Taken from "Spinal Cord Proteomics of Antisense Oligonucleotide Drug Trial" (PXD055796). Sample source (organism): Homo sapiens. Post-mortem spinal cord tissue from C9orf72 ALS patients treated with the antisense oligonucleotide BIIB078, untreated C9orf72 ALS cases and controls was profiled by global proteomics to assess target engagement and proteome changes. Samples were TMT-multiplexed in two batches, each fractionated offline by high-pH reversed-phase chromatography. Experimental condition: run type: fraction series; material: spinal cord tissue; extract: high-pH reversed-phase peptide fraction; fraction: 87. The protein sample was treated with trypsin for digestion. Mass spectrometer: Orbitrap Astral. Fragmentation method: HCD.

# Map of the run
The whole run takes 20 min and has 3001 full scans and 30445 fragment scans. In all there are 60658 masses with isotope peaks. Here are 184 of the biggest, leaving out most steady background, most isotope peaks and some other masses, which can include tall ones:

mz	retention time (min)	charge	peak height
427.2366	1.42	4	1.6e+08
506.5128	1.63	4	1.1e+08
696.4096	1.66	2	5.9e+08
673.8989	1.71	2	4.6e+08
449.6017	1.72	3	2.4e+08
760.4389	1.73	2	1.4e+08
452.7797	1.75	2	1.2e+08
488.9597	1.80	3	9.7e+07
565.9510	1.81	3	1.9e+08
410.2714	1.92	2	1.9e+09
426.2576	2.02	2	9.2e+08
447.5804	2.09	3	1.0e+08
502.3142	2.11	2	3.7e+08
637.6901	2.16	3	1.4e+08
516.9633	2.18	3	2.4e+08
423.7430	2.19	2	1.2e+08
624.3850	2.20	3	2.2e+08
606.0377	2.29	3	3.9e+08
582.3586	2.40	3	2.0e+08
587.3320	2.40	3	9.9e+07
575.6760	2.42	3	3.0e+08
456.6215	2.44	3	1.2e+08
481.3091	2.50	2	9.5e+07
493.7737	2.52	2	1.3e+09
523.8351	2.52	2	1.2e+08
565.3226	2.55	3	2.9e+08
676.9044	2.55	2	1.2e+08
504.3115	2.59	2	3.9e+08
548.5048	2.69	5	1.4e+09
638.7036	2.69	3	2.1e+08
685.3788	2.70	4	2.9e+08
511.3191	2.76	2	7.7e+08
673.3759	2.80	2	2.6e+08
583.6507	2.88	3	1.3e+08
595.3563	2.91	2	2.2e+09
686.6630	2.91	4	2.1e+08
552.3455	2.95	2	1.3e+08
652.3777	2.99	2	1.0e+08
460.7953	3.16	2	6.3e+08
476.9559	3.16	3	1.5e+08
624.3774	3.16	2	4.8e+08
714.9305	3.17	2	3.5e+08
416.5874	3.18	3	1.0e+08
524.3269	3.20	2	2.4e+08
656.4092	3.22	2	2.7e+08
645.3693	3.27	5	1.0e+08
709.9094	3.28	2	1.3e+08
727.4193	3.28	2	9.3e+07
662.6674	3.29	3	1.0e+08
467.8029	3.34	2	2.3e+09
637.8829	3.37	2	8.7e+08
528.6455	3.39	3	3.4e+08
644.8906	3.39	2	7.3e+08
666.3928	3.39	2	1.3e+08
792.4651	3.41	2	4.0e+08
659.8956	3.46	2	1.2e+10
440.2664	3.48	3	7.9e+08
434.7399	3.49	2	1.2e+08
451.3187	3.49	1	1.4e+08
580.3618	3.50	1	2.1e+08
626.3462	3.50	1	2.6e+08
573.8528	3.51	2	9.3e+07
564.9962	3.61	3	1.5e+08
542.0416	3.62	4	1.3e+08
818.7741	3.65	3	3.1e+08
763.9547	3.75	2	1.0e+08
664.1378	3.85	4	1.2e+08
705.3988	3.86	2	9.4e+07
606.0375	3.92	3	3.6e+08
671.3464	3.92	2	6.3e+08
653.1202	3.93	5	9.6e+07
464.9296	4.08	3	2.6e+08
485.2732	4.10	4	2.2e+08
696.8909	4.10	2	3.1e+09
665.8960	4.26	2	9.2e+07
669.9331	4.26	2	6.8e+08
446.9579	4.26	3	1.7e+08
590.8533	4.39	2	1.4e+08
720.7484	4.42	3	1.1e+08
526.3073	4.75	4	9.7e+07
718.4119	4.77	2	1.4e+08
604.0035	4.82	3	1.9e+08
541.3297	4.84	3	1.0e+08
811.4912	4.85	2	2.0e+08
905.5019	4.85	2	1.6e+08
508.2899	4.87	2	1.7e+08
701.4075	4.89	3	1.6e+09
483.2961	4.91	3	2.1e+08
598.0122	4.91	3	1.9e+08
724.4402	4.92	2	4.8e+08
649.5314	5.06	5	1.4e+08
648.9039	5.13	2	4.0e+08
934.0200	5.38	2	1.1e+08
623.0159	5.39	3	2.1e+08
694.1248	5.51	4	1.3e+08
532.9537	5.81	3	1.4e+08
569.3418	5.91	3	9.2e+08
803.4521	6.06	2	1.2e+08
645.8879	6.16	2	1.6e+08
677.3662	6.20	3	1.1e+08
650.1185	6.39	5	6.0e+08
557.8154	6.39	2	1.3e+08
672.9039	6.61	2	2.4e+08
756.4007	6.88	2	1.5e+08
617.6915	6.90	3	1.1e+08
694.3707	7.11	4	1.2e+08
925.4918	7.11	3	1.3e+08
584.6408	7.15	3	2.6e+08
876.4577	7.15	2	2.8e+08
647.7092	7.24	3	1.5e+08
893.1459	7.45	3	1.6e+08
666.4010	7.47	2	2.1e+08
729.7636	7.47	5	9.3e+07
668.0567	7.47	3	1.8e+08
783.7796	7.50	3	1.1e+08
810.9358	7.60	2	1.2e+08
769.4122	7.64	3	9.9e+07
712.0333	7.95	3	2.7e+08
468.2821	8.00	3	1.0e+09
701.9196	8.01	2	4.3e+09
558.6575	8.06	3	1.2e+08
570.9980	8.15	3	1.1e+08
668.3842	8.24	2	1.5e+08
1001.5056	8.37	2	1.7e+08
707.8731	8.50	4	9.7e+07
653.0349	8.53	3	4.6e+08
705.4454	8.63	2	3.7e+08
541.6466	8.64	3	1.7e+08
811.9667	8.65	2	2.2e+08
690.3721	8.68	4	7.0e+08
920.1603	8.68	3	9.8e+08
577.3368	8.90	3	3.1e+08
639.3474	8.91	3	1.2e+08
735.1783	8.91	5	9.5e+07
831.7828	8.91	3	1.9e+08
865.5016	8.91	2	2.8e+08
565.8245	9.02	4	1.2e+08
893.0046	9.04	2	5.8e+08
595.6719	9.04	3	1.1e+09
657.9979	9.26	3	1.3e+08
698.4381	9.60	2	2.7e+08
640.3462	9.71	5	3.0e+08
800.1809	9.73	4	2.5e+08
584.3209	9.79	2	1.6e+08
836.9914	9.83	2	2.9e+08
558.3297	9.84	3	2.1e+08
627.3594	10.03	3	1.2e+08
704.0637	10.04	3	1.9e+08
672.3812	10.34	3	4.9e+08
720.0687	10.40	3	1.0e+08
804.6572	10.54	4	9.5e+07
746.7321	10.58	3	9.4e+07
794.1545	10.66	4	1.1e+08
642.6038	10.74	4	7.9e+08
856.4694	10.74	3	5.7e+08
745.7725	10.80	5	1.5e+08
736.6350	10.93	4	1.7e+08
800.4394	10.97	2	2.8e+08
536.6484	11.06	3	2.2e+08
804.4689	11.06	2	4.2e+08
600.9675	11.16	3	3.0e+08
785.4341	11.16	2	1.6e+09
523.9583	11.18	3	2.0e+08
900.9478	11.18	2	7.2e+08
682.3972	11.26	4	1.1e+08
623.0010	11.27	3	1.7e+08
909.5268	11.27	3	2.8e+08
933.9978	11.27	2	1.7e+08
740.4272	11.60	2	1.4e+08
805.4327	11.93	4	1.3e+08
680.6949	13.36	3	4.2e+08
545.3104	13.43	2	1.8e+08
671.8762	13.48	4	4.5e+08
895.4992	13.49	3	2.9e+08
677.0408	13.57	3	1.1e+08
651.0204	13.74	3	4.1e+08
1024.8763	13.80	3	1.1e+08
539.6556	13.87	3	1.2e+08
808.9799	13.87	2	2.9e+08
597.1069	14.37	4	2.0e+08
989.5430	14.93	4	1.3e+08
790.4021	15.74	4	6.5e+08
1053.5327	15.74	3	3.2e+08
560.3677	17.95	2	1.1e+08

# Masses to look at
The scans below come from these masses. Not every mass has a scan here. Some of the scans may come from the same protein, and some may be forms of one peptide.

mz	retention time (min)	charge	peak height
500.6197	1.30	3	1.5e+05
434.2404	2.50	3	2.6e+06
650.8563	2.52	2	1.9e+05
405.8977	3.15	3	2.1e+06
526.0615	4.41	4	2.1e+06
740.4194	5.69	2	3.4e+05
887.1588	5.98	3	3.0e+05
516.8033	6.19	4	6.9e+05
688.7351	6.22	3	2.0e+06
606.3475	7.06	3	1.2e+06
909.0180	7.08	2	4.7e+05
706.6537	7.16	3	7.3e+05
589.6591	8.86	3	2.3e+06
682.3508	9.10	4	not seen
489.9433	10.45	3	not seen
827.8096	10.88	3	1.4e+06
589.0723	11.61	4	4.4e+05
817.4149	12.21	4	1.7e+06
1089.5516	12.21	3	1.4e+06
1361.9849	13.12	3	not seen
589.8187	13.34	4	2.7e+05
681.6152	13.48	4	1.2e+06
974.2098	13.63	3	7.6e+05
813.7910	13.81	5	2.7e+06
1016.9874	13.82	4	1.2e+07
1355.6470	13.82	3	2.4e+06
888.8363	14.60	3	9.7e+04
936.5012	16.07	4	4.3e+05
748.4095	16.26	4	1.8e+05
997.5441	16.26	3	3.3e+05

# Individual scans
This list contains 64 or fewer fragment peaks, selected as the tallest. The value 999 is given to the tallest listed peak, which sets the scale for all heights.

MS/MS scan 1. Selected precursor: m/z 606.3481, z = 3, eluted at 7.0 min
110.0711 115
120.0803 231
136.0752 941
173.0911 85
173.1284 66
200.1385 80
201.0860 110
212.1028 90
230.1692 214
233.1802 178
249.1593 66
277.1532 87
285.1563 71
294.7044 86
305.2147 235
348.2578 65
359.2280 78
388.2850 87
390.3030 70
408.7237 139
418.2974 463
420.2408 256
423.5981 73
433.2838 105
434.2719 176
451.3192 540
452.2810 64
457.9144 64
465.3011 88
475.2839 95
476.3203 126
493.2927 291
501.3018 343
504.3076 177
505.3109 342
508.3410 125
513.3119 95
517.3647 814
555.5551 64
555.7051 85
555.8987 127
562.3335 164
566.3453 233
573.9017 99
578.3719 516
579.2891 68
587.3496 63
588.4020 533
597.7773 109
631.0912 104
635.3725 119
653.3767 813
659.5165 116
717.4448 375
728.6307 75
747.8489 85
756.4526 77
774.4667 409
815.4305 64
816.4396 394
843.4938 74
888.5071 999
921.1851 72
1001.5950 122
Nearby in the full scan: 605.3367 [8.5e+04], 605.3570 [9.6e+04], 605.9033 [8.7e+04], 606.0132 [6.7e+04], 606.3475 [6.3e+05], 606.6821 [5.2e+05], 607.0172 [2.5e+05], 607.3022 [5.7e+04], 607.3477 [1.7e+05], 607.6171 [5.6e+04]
Peptide: (tmtpro)-LVAEGNLYSDK(tmtpro)
Posterior probability: 0.99
Protein: Spectrin beta chain, erythrocytic (SPTB, P11277)
Peak identities: 136.0752 imm. Y; 173.0911 internal AE-CO; 201.0860 internal AE; 249.1593 internal LY-CO; 277.1532 internal LY; 285.1563 internal GNL; 305.2147 tag ion; 390.3030 a1; 408.7237 y4(2+); 418.2974 b1; 451.3192 y1; 517.3647 b2; 566.3453 y2; 588.4020 b3; 635.3725 y3-H2O; 653.3767 y3; 717.4448 b4; 756.4526 b5-H2O; 774.4667 b5; 816.4396 y4; 888.5071 b6; 1001.5950 b7

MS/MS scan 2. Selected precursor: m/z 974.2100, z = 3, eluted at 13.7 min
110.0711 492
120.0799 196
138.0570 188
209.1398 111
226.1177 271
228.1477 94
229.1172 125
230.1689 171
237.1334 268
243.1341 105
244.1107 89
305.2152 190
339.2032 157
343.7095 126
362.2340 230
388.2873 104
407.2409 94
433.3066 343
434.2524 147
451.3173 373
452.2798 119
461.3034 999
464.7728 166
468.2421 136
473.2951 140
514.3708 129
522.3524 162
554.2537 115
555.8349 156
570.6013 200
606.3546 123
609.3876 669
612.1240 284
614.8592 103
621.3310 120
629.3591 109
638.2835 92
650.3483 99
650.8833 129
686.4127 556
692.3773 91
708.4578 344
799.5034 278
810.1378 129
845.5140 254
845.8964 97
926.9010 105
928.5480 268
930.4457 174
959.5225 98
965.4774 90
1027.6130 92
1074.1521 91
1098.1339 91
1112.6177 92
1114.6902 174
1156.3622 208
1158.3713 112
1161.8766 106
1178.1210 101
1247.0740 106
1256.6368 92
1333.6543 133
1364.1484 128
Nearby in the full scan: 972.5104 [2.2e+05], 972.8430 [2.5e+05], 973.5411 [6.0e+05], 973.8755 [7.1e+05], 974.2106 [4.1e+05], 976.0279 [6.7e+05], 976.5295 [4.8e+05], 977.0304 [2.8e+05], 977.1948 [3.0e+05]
Peptide: (tmtpro)-GVPQIEVTFDIDAN(deam)GIVHVSAK(tmtpro) isolated at M+2
Posterior probability: 0.90
Protein: Stress-70 protein, mitochondrial (HSPA9, P38646)
Peak identities: 110.0711 imm. H; 120.0799 imm. F; 209.1398 internal VH-CO; 226.1177 internal PQ; 229.1172 internal EV; 237.1334 internal VH; 243.1341 internal IE; 305.2152 tag ion; 339.2032 internal PQI; 362.2340 b1; 407.2409 internal GIVH; 433.3066 a2; 451.3173 y1; 461.3034 b2; 468.2421 internal PQIE; 522.3524 y2; 606.3546 y9-H2O(2+); 609.3876 y3; 650.8833 y10(2+); 686.4127 b4; 708.4578 y4; 799.5034 b5; 845.5140 y5; 928.5480 b6; 1027.6130 b7; 1114.6902 y8

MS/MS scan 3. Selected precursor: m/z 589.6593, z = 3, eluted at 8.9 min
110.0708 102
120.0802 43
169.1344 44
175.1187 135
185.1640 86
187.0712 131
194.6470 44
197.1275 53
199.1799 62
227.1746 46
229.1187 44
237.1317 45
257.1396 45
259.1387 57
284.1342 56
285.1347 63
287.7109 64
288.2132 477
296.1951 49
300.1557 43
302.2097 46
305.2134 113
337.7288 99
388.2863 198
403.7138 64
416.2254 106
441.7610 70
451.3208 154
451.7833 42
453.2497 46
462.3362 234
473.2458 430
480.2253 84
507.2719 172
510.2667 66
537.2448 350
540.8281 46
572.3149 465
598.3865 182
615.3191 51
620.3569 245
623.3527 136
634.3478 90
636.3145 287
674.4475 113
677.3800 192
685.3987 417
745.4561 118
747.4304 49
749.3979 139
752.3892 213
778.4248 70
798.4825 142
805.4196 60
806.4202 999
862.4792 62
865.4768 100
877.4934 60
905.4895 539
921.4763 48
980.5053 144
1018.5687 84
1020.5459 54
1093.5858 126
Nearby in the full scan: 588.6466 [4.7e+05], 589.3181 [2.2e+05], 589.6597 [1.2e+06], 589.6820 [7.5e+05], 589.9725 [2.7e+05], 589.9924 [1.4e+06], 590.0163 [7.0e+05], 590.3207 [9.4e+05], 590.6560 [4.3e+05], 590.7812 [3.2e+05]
Peptide: (tmtpro)-SDIGEVILVGGM(ox)TR
Posterior probability: 0.99
Protein: Stress-70 protein, mitochondrial (HSPA9, P38646)
Peak identities: 175.1187 y1; 259.1387 y2-NH3; 300.1557 internal IGE; 305.2134 tag ion; 416.2254 y4-CH4SO; 473.2458 y5-CH4SO; 480.2253 y4; 507.2719 b2; 537.2448 y5; 572.3149 y6-CH4SO; 620.3569 b3; 636.3145 y6; 677.3800 b4; 685.3987 y7-CH4SO; 749.3979 y7; 778.4248 a5; 798.4825 y8-CH4SO; 806.4202 b5; 862.4792 y8; 877.4934 a6; 905.4895 b6; 1018.5687 b7

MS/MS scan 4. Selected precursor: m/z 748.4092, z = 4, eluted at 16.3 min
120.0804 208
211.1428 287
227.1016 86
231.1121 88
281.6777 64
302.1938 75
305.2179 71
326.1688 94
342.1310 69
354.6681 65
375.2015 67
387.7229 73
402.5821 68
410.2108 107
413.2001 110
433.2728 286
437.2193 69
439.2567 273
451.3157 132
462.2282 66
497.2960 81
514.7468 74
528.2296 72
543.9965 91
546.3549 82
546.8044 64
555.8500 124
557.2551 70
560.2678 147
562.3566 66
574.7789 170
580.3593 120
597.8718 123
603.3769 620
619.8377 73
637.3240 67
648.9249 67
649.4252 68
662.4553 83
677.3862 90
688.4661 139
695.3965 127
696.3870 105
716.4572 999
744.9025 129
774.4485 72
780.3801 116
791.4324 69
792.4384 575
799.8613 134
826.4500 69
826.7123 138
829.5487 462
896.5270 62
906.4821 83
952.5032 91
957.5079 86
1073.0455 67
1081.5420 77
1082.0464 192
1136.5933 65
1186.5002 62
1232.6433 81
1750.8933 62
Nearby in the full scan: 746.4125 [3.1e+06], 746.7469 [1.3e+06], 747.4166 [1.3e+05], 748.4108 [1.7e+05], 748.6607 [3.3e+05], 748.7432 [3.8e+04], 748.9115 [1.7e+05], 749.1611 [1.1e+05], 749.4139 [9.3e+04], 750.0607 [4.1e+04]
Peptide: (tmtpro)-QLGIIPLLDPEDVFTENPDEK(tmtpro)
Posterior probability: 0.99
Protein: Spectrin beta chain, erythrocytic (SPTB, P11277)
Peak identities: 120.0804 imm. F; 211.1428 internal IP; 227.1016 internal PE; 281.6777 y2-H2O(2+); 326.1688 internal LDP; 342.1310 internal DPE; 387.7229 y4-H2O(2+); 433.2728 b1; 439.2567 internal PLLD; 451.3157 y1; 546.3549 b2; 560.2678 y7-NH3(2+); 562.3566 y2-H2O; 580.3593 y2; 603.3769 b3; 677.3862 y3-H2O; 688.4661 a4; 695.3965 y3; 716.4572 b4; 792.4384 y4; 829.5487 b5; 906.4821 y5; 1073.0455 y16-NH3(2+); 1081.5420 y16(2+); 1082.0464 y16(2+) M+1

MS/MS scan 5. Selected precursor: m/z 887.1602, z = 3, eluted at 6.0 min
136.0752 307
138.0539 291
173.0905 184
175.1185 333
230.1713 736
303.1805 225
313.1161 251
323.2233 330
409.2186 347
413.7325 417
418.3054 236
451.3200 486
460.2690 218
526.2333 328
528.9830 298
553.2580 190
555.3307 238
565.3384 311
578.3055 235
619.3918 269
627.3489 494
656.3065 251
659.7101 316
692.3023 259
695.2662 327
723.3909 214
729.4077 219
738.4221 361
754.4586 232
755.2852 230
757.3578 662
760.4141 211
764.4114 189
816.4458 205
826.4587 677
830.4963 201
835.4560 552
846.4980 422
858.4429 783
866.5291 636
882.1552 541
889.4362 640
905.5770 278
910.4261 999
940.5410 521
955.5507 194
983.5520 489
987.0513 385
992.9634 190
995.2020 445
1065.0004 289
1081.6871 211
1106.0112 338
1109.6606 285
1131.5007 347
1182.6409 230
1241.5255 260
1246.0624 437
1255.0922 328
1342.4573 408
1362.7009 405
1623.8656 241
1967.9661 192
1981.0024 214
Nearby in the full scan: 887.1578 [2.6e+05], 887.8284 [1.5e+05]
Peptide: (tmtpro)-GEWK(tmtpro)PRQIDN(deam)PDYK(tmtpro)
Posterior probability: 0.30
Protein: Calreticulin (CALR, P27797), if the peptide is right
Peak identities: 136.0752 imm. Y; 413.7325 y4(2+); 451.3200 y1; 555.3307 b4(2+); 729.4077 y3; 826.4587 y4; 983.5520 y11-NH3(2+); 1109.6606 b4

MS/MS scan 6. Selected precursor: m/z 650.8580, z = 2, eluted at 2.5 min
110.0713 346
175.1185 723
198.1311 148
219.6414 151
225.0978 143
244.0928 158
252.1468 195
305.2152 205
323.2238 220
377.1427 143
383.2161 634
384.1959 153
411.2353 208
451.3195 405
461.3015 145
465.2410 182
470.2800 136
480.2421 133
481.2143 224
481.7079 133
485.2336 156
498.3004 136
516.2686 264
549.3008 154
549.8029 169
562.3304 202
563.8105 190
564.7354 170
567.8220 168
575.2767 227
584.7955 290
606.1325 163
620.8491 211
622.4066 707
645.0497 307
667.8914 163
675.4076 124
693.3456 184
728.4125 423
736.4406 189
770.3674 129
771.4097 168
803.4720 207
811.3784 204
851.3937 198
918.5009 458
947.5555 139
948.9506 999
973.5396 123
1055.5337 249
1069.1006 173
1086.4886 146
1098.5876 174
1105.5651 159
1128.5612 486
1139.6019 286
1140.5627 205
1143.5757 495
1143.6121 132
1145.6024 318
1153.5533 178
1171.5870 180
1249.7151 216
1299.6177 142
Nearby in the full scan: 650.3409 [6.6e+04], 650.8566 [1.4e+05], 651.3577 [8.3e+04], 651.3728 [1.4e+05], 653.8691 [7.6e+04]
Peptide: (tmtpro)-AWLQDAHR
Posterior probability: 0.95
Protein: Spectrin beta chain, erythrocytic (SPTB, P11277)
Peak identities: 110.0713 imm. H; 175.1185 y1; 305.2152 tag ion; 383.2161 y3; 481.2143 y4-NH3; 562.3304 b2; 675.4076 b3; 803.4720 b4; 918.5009 b5

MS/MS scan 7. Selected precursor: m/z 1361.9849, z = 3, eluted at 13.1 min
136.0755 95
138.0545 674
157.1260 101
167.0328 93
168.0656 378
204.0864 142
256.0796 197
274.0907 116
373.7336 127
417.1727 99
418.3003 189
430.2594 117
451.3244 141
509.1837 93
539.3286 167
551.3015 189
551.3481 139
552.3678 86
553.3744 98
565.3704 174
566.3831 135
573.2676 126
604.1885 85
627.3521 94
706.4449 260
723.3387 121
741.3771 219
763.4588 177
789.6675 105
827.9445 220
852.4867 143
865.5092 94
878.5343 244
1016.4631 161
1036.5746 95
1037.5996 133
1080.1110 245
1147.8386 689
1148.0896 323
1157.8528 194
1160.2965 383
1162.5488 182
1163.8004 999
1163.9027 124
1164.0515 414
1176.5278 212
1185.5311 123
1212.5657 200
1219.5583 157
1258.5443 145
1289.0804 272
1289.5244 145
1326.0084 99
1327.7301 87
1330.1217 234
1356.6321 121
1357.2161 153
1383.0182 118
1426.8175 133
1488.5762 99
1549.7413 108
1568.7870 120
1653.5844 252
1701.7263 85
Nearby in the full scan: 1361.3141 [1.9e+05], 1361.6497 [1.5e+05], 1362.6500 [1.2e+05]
Peptide: (tmtpro)-LFPNSLDQTDMHGDSEYNIM(ox)FGPDIC(cam)GPGTK(tmtpro) isolated at M+3
Posterior probability: 0.25
Could also be: (tmtpro)-LFPNSLDQTDM(ox)HGDSEYNIMFGPDIC(cam)GPGTK(tmtpro) isolated at M+3 (0.20)
The site of the modification is ambiguous.
Protein: Calreticulin (CALR, P27797), if the peptide is right
Peak identities (first sequence): 136.0755 imm. Y; 418.3003 b1; 451.3244 y1; 552.3678 y2; 553.3744 y2 M+1; 565.3704 b2; 706.4449 y4; 763.4588 y5; 1036.5746 y7; 1176.5278 b18-NH3(2+); 1549.7413 b11-NH3; 1701.7263 y28-NH3(2+)

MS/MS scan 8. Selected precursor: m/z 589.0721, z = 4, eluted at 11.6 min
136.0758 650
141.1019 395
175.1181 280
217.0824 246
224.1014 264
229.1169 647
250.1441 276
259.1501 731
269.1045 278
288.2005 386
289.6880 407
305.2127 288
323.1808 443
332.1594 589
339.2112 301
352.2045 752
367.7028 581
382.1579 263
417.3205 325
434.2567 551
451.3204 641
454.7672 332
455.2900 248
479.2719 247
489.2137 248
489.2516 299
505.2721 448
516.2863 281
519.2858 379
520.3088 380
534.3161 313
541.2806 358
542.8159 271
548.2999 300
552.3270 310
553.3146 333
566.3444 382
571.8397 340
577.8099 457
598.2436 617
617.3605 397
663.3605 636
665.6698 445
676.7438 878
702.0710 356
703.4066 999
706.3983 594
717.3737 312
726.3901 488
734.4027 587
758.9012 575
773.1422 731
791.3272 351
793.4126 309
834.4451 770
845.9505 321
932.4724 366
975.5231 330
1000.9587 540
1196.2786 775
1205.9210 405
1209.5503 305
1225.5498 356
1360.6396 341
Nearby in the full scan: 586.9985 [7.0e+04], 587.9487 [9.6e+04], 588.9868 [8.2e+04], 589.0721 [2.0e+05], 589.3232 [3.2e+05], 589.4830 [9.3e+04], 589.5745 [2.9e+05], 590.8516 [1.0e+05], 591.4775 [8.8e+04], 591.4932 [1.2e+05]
Peptide: (tmtpro)-ETQAPAYLIDLMHDK(tmtpro)
Posterior probability: 0.99
Protein: Kinesin-associated protein 3 (KIFAP3, Q92845)
Peak identities: 136.0758 imm. Y; 305.2127 tag ion; 332.1594 internal PAY; 352.2045 y3(2+); 434.2567 b1; 451.3204 y1; 566.3444 y2; 663.3605 b3; 703.4066 y3; 706.3983 a4; 717.3737 b4-NH3; 726.3901 y9(2+); 734.4027 b4; 834.4451 y4; 845.9505 y12(2+)

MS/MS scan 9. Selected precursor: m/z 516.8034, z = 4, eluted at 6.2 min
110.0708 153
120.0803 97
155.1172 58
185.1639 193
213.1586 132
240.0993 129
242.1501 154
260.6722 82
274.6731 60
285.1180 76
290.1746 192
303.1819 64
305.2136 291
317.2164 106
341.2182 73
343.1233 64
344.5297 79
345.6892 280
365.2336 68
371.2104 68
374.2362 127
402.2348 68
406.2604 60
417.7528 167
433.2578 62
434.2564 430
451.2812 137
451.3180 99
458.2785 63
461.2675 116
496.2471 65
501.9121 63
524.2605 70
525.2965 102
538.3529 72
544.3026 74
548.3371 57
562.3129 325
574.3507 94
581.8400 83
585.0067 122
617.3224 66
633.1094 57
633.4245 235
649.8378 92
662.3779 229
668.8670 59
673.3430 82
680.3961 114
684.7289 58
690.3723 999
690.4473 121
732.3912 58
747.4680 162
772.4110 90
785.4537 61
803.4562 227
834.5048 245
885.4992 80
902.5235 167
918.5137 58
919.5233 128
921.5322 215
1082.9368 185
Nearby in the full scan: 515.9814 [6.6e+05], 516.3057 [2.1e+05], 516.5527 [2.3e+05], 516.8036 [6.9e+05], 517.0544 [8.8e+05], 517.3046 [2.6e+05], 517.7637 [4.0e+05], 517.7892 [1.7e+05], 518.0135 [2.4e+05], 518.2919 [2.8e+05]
Peptide: (tmtpro)-EQQIVIQSSGGLS(-h2o)K(tmtpro)
Posterior probability: 0.75
Protein: Stress-70 protein, mitochondrial (HSPA9, P38646), if the peptide is right
Peak identities: 185.1639 internal IV-CO; 213.1586 internal IV; 242.1501 internal QI; 260.6722 y2(2+); 305.2136 tag ion; 317.2164 y3(2+); 341.2182 internal QIV; 365.2336 y5-H2O(2+); 374.2362 y5(2+); 406.2604 a1; 417.7528 y6(2+); 434.2564 b1; 451.3180 y1; 461.2675 y7(2+); 525.2965 y8(2+); 544.3026 b2-H2O; 562.3129 b2; 581.8400 y9(2+); 633.4245 y3; 662.3779 a3; 673.3430 b3-NH3; 690.3723 b3; 690.4473 y4; 747.4680 y5; 785.4537 b4-H2O; 803.4562 b4; 834.5048 y6; 885.4992 b5-NH3; 902.5235 b5; 921.5322 y7

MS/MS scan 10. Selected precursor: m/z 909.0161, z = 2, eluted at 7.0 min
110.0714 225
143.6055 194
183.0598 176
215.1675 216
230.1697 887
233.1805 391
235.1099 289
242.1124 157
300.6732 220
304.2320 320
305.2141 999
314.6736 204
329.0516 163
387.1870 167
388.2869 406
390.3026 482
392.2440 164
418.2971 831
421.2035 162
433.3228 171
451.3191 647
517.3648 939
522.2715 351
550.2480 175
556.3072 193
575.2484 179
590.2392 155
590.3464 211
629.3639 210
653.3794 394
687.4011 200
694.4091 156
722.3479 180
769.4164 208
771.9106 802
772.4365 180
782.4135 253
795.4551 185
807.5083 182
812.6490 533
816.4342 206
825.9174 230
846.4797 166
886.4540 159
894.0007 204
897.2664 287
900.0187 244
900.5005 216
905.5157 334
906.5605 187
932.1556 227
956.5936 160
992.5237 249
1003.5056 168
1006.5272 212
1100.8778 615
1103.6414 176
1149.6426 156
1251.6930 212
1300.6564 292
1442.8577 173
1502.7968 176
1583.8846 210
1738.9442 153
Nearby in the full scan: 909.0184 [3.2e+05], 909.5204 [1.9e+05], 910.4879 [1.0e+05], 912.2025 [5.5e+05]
Same neutral mass as scan 1, in a different charge state and at about the same time. Recurring here: scan 1's b1, b2, y1, y3 and y4.
Peptide: (tmtpro)-LVAEGNLYSDK(tmtpro)
Posterior probability: 0.99
Protein: Spectrin beta chain, erythrocytic (SPTB, P11277)
Peak identities: 305.2141 tag ion; 390.3026 a1; 418.2971 b1; 451.3191 y1; 517.3648 b2; 653.3794 y3; 816.4342 y4; 900.0187 prec-H2O(2+); 900.5005 prec-NH3(2+); 1251.6930 b9; 1300.6564 y9

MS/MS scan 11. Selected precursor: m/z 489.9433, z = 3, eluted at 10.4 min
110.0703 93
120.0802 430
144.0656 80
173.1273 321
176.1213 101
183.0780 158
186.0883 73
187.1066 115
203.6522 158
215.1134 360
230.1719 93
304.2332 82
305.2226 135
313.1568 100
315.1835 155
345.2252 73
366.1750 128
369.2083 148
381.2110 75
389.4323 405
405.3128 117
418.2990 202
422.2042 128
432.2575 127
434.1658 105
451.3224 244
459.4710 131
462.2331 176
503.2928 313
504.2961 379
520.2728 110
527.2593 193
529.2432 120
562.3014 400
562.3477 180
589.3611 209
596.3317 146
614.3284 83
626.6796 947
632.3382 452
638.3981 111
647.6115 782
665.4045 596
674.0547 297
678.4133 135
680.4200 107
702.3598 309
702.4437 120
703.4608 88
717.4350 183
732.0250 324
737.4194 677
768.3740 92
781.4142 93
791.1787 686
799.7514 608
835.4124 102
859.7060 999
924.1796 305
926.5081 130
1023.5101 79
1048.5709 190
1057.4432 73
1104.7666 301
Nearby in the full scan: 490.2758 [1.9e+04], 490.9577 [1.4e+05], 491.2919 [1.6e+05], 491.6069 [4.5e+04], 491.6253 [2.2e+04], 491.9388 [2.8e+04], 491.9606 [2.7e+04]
Peptide: (tmtpro)-LFGDVEASLGR
Posterior probability: 0.99
Protein: Conserved oligomeric Golgi complex subunit 8 (COG8, Q96MW5)
Peak identities: 120.0802 imm. F; 215.1134 y2-NH3; 345.2252 y3; 418.2990 b1; 432.2575 y4; 503.2928 y5; 614.3284 y6-H2O; 632.3382 y6; 737.4194 b4

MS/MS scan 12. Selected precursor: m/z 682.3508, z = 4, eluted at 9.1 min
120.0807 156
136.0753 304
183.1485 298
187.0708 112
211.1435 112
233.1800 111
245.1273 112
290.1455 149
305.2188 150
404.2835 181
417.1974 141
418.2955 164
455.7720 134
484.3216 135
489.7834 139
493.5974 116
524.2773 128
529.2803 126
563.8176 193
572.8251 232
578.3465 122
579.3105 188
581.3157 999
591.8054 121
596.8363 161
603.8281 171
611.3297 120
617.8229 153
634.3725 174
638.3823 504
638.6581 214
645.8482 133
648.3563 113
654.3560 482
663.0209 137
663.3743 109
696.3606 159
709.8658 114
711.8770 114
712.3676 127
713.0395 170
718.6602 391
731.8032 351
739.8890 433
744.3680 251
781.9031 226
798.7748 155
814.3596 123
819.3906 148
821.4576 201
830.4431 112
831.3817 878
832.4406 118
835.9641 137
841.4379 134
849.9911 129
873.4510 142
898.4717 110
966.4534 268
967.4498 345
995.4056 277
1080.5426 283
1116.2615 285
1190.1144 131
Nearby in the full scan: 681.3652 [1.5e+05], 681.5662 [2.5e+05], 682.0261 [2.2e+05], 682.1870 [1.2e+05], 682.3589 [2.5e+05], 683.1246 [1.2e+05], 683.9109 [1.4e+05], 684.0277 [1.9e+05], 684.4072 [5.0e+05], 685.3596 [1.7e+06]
Peptide: (tmtpro)-VINAAHSFYNGTTTLPISDEDR isolated at M+1
Posterior probability: 0.30
Protein: GMP synthase [glutamine-hydrolyzing] (GMPS, P49915), if the peptide is right
Peak identities: 120.0807 imm. F; 136.0753 imm. Y; 290.1455 y2; 404.2835 b1; 455.7720 b6(2+); 563.8176 b8-H2O(2+); 572.8251 b8(2+); 645.8482 b9-NH3(2+); 654.3560 b9(2+); 739.8890 b11(2+); 781.9031 b12-NH3(2+); 814.3596 y7-NH3; 831.3817 y7

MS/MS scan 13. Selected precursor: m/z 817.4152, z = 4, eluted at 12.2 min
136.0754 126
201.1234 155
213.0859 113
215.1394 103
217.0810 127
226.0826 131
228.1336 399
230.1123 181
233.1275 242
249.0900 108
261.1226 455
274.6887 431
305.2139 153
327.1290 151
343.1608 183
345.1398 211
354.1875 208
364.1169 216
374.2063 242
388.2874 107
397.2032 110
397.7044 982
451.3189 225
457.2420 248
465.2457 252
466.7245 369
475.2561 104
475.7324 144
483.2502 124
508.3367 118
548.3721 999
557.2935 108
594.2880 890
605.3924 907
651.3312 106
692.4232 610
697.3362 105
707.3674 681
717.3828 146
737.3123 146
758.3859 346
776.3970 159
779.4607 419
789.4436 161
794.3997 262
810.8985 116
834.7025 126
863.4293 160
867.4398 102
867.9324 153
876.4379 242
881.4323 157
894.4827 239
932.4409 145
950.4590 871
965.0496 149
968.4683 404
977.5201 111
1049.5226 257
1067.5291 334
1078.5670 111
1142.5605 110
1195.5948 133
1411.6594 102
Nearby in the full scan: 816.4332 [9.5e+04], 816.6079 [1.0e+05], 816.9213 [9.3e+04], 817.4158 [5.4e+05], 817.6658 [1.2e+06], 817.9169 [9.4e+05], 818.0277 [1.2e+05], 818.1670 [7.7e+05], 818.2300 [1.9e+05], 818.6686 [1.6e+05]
Peptide: (tmtpro)-C(cam)ELSSSVQTDINLPYLTM(ox)DSSGPK(tmtpro)
Posterior probability: 0.99
Protein: Stress-70 protein, mitochondrial (HSPA9, P38646)
Peak identities: 136.0754 imm. Y; 201.1234 internal LS; 215.1394 internal LT; 217.0810 internal TD; 228.1336 internal VQ; 230.1123 internal QT; 233.1275 internal PY-CO; 249.0900 internal TM(ox); 261.1226 internal PY; 274.6887 y2(2+); 305.2139 tag ion; 327.1290 internal QTD-H2O; 343.1608 internal DIN; 345.1398 internal QTD; 364.1169 internal TM(ox)D; 374.2063 internal LPY; 451.3189 y1; 465.2457 b1; 475.2561 internal PYLT; 548.3721 y2; 594.2880 b2; 605.3924 y3; 692.4232 y4; 707.3674 b3; 737.3123 internal PYLTM(ox)D; 758.3859 y11(2+); 776.3970 b4-H2O; 779.4607 y5; 794.3997 b4; 863.4293 b5-H2O; 881.4323 b5; 894.4827 y6; 950.4590 b6-H2O; 968.4683 b6; 977.5201 y7-CH4SO; 1049.5226 b7-H2O; 1067.5291 b7; 1078.5670 y8-CH4SO; 1142.5605 y8; 1195.5948 b8; 1411.6594 b10

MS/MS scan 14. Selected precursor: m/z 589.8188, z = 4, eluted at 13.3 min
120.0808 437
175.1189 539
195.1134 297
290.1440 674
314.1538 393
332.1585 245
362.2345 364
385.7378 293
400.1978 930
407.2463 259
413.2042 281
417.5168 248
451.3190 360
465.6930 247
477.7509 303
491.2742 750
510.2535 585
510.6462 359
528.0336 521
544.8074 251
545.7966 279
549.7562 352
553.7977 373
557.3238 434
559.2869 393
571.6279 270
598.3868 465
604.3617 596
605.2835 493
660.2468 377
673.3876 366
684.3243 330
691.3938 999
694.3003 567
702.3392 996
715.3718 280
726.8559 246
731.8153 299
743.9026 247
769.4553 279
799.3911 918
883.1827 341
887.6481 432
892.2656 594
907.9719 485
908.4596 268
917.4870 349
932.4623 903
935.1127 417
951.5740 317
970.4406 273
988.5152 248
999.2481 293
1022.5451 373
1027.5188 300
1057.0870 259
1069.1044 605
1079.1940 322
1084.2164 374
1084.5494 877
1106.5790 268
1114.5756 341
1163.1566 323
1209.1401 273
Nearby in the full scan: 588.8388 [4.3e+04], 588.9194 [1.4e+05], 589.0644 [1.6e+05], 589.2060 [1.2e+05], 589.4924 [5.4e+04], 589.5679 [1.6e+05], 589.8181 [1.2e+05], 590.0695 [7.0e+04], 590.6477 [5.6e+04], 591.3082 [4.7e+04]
Peptide: (tmtpro)-GELSPSFLNPPLPPSIDDR isolated at M+1
Posterior probability: 0.99
Protein: Microtubule-associated protein 1A (MAP1A, P78559)
Peak identities: 120.0808 imm. F; 175.1189 y1; 290.1440 y2; 332.1585 internal PSF; 362.2345 b1; 400.1978 y7(2+); 413.2042 internal PSID; 491.2742 b2; 510.2535 internal PPSID; 553.7977 y10(2+); 559.2869 internal PSFLN; 604.3617 b3; 605.2835 y5; 673.3876 b4-H2O; 684.3243 y6-H2O; 691.3938 b4; 702.3392 y6; 799.3911 y7; 988.5152 y18-H2O(2+); 1022.5451 b7; 1106.5790 y10

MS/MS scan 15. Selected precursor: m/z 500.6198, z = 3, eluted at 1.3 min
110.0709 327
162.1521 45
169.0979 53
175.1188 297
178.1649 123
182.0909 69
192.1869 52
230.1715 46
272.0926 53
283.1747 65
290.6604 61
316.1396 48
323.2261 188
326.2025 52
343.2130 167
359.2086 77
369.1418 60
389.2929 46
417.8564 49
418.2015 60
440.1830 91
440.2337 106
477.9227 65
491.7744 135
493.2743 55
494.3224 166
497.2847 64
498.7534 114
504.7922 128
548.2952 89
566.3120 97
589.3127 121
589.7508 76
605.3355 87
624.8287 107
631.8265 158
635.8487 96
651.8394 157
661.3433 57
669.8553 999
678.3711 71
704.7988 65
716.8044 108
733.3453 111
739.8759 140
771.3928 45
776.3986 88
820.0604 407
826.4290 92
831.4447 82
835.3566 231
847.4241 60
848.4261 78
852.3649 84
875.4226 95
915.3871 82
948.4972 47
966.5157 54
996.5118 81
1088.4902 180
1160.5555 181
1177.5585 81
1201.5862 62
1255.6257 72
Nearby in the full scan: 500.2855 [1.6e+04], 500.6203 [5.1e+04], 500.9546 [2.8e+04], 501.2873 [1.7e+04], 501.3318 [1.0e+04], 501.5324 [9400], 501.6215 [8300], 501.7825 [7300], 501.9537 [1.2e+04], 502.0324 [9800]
Peptide: no confident match

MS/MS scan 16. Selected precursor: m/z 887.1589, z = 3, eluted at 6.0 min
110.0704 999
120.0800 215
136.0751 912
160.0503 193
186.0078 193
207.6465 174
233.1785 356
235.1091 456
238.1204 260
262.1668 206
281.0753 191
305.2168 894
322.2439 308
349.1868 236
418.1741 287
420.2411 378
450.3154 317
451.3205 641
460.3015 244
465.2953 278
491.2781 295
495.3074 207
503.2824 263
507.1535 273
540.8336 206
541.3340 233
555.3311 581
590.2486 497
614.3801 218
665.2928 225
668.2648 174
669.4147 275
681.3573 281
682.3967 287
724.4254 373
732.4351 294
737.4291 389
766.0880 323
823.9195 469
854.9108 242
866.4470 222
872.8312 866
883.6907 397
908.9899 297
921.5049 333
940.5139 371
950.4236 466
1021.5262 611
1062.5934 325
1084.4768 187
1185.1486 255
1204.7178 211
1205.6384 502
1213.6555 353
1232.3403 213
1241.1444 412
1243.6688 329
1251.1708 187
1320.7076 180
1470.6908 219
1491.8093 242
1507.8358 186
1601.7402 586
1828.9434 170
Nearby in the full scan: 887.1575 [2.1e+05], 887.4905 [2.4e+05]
Peptide: (tmtpro)-GEWK(tmtpro)PRQ(deam)IDNPDYK(tmtpro)
Posterior probability: 0.35
Could also be: (tmtpro)-GEWK(tmtpro)PRQIDN(deam)PDYK(tmtpro) (0.05)
Protein: Calreticulin (CALR, P27797), if the peptide is right
Peak identities (first sequence): 136.0751 imm. Y; 305.2168 tag ion; 451.3205 y1; 491.2781 b2; 555.3311 b4(2+); 614.3801 y2; 737.4291 b7-H2O(2+); 908.9899 b10-NH3(2+); 940.5139 y5

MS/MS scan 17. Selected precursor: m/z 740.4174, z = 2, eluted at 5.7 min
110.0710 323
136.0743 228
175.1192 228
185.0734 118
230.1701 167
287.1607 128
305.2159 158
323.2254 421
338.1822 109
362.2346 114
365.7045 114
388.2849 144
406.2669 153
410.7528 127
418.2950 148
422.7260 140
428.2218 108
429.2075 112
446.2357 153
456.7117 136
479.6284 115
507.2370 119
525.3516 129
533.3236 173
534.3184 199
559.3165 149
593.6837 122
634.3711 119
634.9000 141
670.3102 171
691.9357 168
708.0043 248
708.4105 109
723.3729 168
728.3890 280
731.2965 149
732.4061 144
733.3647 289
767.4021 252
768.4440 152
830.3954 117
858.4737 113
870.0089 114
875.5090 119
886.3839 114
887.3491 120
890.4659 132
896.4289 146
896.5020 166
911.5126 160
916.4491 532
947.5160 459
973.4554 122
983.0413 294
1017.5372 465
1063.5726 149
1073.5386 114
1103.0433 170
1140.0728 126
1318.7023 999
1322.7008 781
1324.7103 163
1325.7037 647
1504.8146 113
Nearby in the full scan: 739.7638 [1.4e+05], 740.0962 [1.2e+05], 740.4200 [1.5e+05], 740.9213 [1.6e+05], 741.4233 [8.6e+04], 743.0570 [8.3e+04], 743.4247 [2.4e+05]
Peptide: (tmtpro)-LDTVTSIPSSR
Posterior probability: 0.80
Protein: Microtubule-associated protein 1A (MAP1A, P78559), if the peptide is right
Peak identities: 175.1192 y1; 305.2159 tag ion; 418.2950 b1; 428.2218 y4-H2O; 429.2075 y4-NH3; 446.2357 y4; 533.3236 b2; 559.3165 y5; 634.3711 b3; 947.5160 y9

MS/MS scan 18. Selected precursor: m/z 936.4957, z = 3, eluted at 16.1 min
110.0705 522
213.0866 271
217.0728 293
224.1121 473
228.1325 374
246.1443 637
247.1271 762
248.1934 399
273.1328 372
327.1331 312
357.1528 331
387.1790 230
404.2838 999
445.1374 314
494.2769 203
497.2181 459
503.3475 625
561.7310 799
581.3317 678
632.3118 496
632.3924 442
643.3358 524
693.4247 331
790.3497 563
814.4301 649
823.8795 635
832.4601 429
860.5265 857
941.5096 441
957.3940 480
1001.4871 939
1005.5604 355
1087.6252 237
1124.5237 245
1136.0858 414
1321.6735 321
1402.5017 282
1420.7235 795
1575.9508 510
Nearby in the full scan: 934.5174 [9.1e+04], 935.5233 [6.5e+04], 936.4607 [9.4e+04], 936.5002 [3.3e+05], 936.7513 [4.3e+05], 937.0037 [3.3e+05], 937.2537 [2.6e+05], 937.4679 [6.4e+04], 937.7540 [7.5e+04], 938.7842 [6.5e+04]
Peptide: (tmtpro)-VVEDLINHYVVVFSVDEEELR
Posterior probability: 0.75
Protein: Arf-GAP with Rho-GAP domain, ANK repeat and PH domain-containing protein 1 (ARAP1, Q96P48), if the peptide is right
Peak identities: 110.0705 imm. H; 404.2838 b1; 503.3475 b2; 632.3924 b3; 790.3497 y6; 1087.6252 b7; 1321.6735 y11; 1420.7235 y12

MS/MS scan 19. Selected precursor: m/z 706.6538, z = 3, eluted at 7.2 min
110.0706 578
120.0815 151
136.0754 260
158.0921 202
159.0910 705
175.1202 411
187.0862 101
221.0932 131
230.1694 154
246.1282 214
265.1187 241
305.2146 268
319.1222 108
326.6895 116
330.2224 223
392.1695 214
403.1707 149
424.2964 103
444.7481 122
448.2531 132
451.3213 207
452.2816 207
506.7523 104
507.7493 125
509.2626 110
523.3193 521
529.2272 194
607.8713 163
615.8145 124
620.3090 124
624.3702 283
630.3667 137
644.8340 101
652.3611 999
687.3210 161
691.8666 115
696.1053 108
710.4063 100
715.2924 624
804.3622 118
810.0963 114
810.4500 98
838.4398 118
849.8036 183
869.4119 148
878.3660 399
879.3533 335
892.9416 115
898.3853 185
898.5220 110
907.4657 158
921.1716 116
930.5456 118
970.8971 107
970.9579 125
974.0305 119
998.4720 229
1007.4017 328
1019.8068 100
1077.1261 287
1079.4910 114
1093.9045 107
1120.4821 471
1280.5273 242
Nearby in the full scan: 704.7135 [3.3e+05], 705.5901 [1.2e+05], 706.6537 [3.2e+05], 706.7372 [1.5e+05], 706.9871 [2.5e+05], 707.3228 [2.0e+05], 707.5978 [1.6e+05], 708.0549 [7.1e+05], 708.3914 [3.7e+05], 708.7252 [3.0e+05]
Peptide: (tmtpro)-FAEWC(cam)LEYGEHGC(cam)R
Posterior probability: 0.99
Protein: Glutathione S-transferase LANCL1 (LANCL1, O43813)
Peak identities: 110.0706 imm. H; 120.0815 imm. F; 136.0754 imm. Y; 158.0921 y1-NH3; 159.0910 imm. W; 175.1202 y1; 221.0932 internal YG; 265.1187 y4(2+); 305.2146 tag ion; 392.1695 y3; 452.2816 b1; 523.3193 b2; 529.2272 y4; 624.3702 a3; 652.3611 b3; 715.2924 y6; 810.4500 a4; 838.4398 b4; 998.4720 b5; 1007.4017 y8; 1120.4821 y9

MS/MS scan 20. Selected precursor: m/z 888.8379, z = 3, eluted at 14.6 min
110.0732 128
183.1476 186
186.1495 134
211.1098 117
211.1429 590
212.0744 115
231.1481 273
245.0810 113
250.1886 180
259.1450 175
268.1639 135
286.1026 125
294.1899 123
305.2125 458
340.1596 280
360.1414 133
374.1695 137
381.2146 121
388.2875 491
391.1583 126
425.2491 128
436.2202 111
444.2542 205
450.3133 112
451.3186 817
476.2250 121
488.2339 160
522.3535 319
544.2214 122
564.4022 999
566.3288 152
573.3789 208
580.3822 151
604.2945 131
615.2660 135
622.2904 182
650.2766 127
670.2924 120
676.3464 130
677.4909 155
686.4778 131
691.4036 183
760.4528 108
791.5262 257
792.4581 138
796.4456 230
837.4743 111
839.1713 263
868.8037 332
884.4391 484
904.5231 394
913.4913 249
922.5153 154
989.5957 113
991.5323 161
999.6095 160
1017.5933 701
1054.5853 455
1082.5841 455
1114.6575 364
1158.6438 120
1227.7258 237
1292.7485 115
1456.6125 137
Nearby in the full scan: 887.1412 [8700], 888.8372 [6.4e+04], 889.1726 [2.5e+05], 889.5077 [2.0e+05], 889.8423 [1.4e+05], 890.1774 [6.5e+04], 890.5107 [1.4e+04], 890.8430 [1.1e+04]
Peptide: (tmtpro)-ILNN(deam)SGLPITSAIDLEDAAK(tmtpro)
Posterior probability: 0.30
Could also be: (tmtpro)-ILN(deam)NSGLPITSAIDLEDAAK(tmtpro) (0.25)
The site of the modification is ambiguous.
Protein: Succinate--CoA ligase [GDP-forming] subunit beta, mitochondrial (SUCLG2, Q96I99), if the peptide is right
Peak identities (first sequence): 268.1639 internal GLP; 305.2125 tag ion; 451.3186 y1; 522.3535 y2; 691.4036 y4-NH3; 760.4528 b4; 837.4743 y5; 904.5231 b6; 989.5957 a7; 1017.5933 b7; 1114.6575 b8; 1227.7258 b9

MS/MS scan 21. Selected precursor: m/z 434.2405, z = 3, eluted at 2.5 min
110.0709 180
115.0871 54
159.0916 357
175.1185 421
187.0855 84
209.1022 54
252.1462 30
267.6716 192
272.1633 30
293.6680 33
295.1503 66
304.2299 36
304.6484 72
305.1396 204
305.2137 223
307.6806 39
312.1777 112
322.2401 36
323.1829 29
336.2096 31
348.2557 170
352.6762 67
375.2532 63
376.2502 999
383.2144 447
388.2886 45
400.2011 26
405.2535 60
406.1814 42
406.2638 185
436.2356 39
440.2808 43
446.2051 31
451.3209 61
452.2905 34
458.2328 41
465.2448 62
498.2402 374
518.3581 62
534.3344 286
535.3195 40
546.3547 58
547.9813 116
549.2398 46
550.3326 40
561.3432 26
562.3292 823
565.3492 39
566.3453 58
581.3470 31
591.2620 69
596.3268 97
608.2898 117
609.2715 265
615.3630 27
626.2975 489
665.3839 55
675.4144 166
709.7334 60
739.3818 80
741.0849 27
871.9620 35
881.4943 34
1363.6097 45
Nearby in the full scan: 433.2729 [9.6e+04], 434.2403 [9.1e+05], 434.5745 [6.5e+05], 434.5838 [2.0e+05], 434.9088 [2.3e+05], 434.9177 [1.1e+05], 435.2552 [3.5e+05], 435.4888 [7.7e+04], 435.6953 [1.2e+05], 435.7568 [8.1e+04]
The same neutral mass as scan 6, in a different charge state and at about the same time. Shared peaks include scan 6's b2, b3, y1 and y3.
Peptide: (tmtpro)-AWLQDAHR
Posterior probability: 0.99
Protein: Spectrin beta chain, erythrocytic (SPTB, P11277)
Peak identities: 110.0709 imm. H; 159.0916 imm. W; 175.1185 y1; 209.1022 internal AH; 295.1503 y2-NH3; 304.6484 y5-H2O(2+); 305.1396 y5-NH3(2+); 305.2137 tag ion; 312.1777 y2; 348.2557 a1; 376.2502 b1; 383.2144 y3; 498.2402 y4; 534.3344 a2; 562.3292 b2; 608.2898 y5-H2O; 609.2715 y5-NH3; 626.2975 y5; 675.4144 b3; 739.3818 y6

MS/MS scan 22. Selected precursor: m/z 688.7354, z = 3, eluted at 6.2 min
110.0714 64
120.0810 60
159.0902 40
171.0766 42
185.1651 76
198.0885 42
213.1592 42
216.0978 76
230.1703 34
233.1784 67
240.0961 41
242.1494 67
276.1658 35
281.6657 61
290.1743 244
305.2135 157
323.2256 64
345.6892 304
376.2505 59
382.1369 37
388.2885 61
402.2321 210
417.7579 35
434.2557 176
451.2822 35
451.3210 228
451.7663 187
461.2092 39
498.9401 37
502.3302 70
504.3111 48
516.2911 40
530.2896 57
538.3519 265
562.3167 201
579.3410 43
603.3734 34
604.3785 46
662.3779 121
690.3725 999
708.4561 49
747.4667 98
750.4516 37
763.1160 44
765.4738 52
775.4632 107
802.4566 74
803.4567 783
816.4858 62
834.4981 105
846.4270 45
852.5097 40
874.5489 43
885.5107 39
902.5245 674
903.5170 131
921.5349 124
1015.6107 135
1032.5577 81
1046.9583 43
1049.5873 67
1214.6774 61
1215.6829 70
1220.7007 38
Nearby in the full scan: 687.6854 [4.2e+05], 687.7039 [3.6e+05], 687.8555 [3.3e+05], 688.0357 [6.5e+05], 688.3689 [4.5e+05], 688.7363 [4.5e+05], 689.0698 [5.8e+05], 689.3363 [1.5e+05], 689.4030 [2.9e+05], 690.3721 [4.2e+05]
Peptide: unidentified

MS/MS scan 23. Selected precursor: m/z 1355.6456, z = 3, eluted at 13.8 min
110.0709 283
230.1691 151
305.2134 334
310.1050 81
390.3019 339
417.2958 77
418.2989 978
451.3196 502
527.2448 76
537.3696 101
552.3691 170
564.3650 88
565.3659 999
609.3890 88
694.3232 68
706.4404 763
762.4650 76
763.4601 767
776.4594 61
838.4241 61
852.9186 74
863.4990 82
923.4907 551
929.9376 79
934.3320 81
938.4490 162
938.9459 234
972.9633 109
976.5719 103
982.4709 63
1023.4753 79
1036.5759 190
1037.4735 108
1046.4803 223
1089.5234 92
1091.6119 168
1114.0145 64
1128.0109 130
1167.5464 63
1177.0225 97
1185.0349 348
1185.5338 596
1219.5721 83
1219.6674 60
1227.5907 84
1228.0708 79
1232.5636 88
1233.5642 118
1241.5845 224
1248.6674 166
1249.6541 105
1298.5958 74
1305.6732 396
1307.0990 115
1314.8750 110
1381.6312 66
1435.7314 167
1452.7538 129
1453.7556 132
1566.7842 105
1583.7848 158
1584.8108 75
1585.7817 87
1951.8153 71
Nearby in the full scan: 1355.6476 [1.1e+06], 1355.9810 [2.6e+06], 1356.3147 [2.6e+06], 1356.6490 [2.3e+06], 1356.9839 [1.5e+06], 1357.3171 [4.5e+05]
Peptide: (tmtpro)-LFPNSLDQTDMHGDSEYNIMFGPDIC(cam)GPGTK(tmtpro)
Posterior probability: 0.99
Protein: Calreticulin (CALR, P27797)
Peak identities: 110.0709 imm. H; 305.2134 tag ion; 390.3019 a1; 418.2989 b1; 451.3196 y1; 527.2448 internal PNSLD; 537.3696 a2; 552.3691 y2; 565.3659 b2; 609.3890 y3; 706.4404 y4; 763.4601 y5; 776.4594 b4; 863.4990 b5; 923.4907 y6; 929.9376 b14-NH3(2+); 938.4490 b14(2+); 938.9459 b14(2+) M+1; 972.9633 b15-H2O(2+); 976.5719 b6; 1036.5759 y7; 1037.4735 b16-H2O(2+); 1046.4803 b16(2+); 1091.6119 b7; 1128.0109 b17(2+); 1185.0349 b18(2+); 1185.5338 b18(2+) M+1; 1219.6674 b8; 1232.5636 b19-H2O(2+); 1241.5845 b19(2+); 1248.6674 y9; 1298.5958 b20-NH3(2+); 1305.6732 y10; 1307.0990 b20(2+); 1435.7314 b10; 1452.7538 y11; 1453.7556 y11 M+1; 1566.7842 b11; 1583.7848 y12

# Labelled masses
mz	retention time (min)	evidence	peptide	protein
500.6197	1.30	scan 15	unlabelled	-
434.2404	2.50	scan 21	(tmtpro)-AWLQDAHR	SPTB
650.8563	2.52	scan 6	(tmtpro)-AWLQDAHR	SPTB
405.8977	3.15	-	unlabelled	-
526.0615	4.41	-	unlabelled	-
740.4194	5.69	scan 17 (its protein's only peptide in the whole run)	(tmtpro)-LDTVTSIPSSR (uncertain)	MAP1A, if the peptide is right (rests on one peptide)
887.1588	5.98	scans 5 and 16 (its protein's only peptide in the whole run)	(tmtpro)-GEWK(tmtpro)PRQ(deam)IDNPDYK(tmtpro) (only a guess)	CALR, if the peptide is right (rests on one peptide)
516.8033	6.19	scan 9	(tmtpro)-EQQIVIQSSGGLS(-h2o)K(tmtpro) (uncertain)	HSPA9, if the peptide is right
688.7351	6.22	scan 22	unlabelled	-
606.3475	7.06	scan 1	(tmtpro)-LVAEGNLYSDK(tmtpro)	SPTB
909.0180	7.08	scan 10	(tmtpro)-LVAEGNLYSDK(tmtpro)	SPTB
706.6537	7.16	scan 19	(tmtpro)-FAEWC(cam)LEYGEHGC(cam)R	LANCL1
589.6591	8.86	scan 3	(tmtpro)-SDIGEVILVGGM(ox)TR	HSPA9
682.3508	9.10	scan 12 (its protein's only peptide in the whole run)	(tmtpro)-VINAAHSFYNGTTTLPISDEDR isolated at M+1 (only a guess)	GMPS, if the peptide is right (rests on one peptide)
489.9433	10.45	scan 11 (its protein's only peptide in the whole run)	(tmtpro)-LFGDVEASLGR	COG8 (rests on one peptide)
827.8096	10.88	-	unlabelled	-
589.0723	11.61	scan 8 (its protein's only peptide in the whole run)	(tmtpro)-ETQAPAYLIDLMHDK(tmtpro)	KIFAP3 (rests on one peptide)
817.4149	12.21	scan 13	(tmtpro)-C(cam)ELSSSVQTDINLPYLTM(ox)DSSGPK(tmtpro)	HSPA9
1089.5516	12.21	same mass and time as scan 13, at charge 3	(tmtpro)-C(cam)ELSSSVQTDINLPYLTM(ox)DSSGPK(tmtpro)	HSPA9
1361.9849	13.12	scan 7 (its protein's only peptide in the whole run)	(tmtpro)-LFPNSLDQTDMHGDSEYNIM(ox)FGPDIC(cam)GPGTK(tmtpro) isolated at M+3 (only a guess)	CALR, if the peptide is right (rests on one peptide)
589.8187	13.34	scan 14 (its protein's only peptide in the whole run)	(tmtpro)-GELSPSFLNPPLPPSIDDR isolated at M+1	MAP1A (rests on one peptide)
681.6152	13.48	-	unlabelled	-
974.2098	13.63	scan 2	(tmtpro)-GVPQIEVTFDIDAN(deam)GIVHVSAK(tmtpro) isolated at M+2	HSPA9
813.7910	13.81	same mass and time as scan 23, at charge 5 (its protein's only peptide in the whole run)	(tmtpro)-LFPNSLDQTDMHGDSEYNIMFGPDIC(cam)GPGTK(tmtpro)	CALR (rests on one peptide)
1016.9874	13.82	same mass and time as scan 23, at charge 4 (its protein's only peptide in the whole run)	(tmtpro)-LFPNSLDQTDMHGDSEYNIMFGPDIC(cam)GPGTK(tmtpro)	CALR (rests on one peptide)
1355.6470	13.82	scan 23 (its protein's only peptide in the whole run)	(tmtpro)-LFPNSLDQTDMHGDSEYNIMFGPDIC(cam)GPGTK(tmtpro)	CALR (rests on one peptide)
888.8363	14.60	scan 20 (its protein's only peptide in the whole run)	(tmtpro)-ILNN(deam)SGLPITSAIDLEDAAK(tmtpro) (only a guess)	SUCLG2, if the peptide is right (rests on one peptide)
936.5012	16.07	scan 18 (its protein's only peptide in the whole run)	(tmtpro)-VVEDLINHYVVVFSVDEEELR (uncertain)	ARAP1, if the peptide is right (rests on one peptide)
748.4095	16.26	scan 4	(tmtpro)-QLGIIPLLDPEDVFTENPDEK(tmtpro)	SPTB
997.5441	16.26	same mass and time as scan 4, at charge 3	(tmtpro)-QLGIIPLLDPEDVFTENPDEK(tmtpro)	SPTB

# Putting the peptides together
- Scans 1, 4, 6, 10 and 21: 3 peptides of Spectrin beta chain, erythrocytic (SPTB, P11277). These scans cover residues 244-264, 757-764 and 1234-1244 of its 2137 residues.
- Scans 2, 3 and 13: 3 peptides of Stress-70 protein, mitochondrial (HSPA9, P38646). These scans cover residues 317-340, 378-391 and 514-535 of its 679 residues. Scan 9 may belong here too.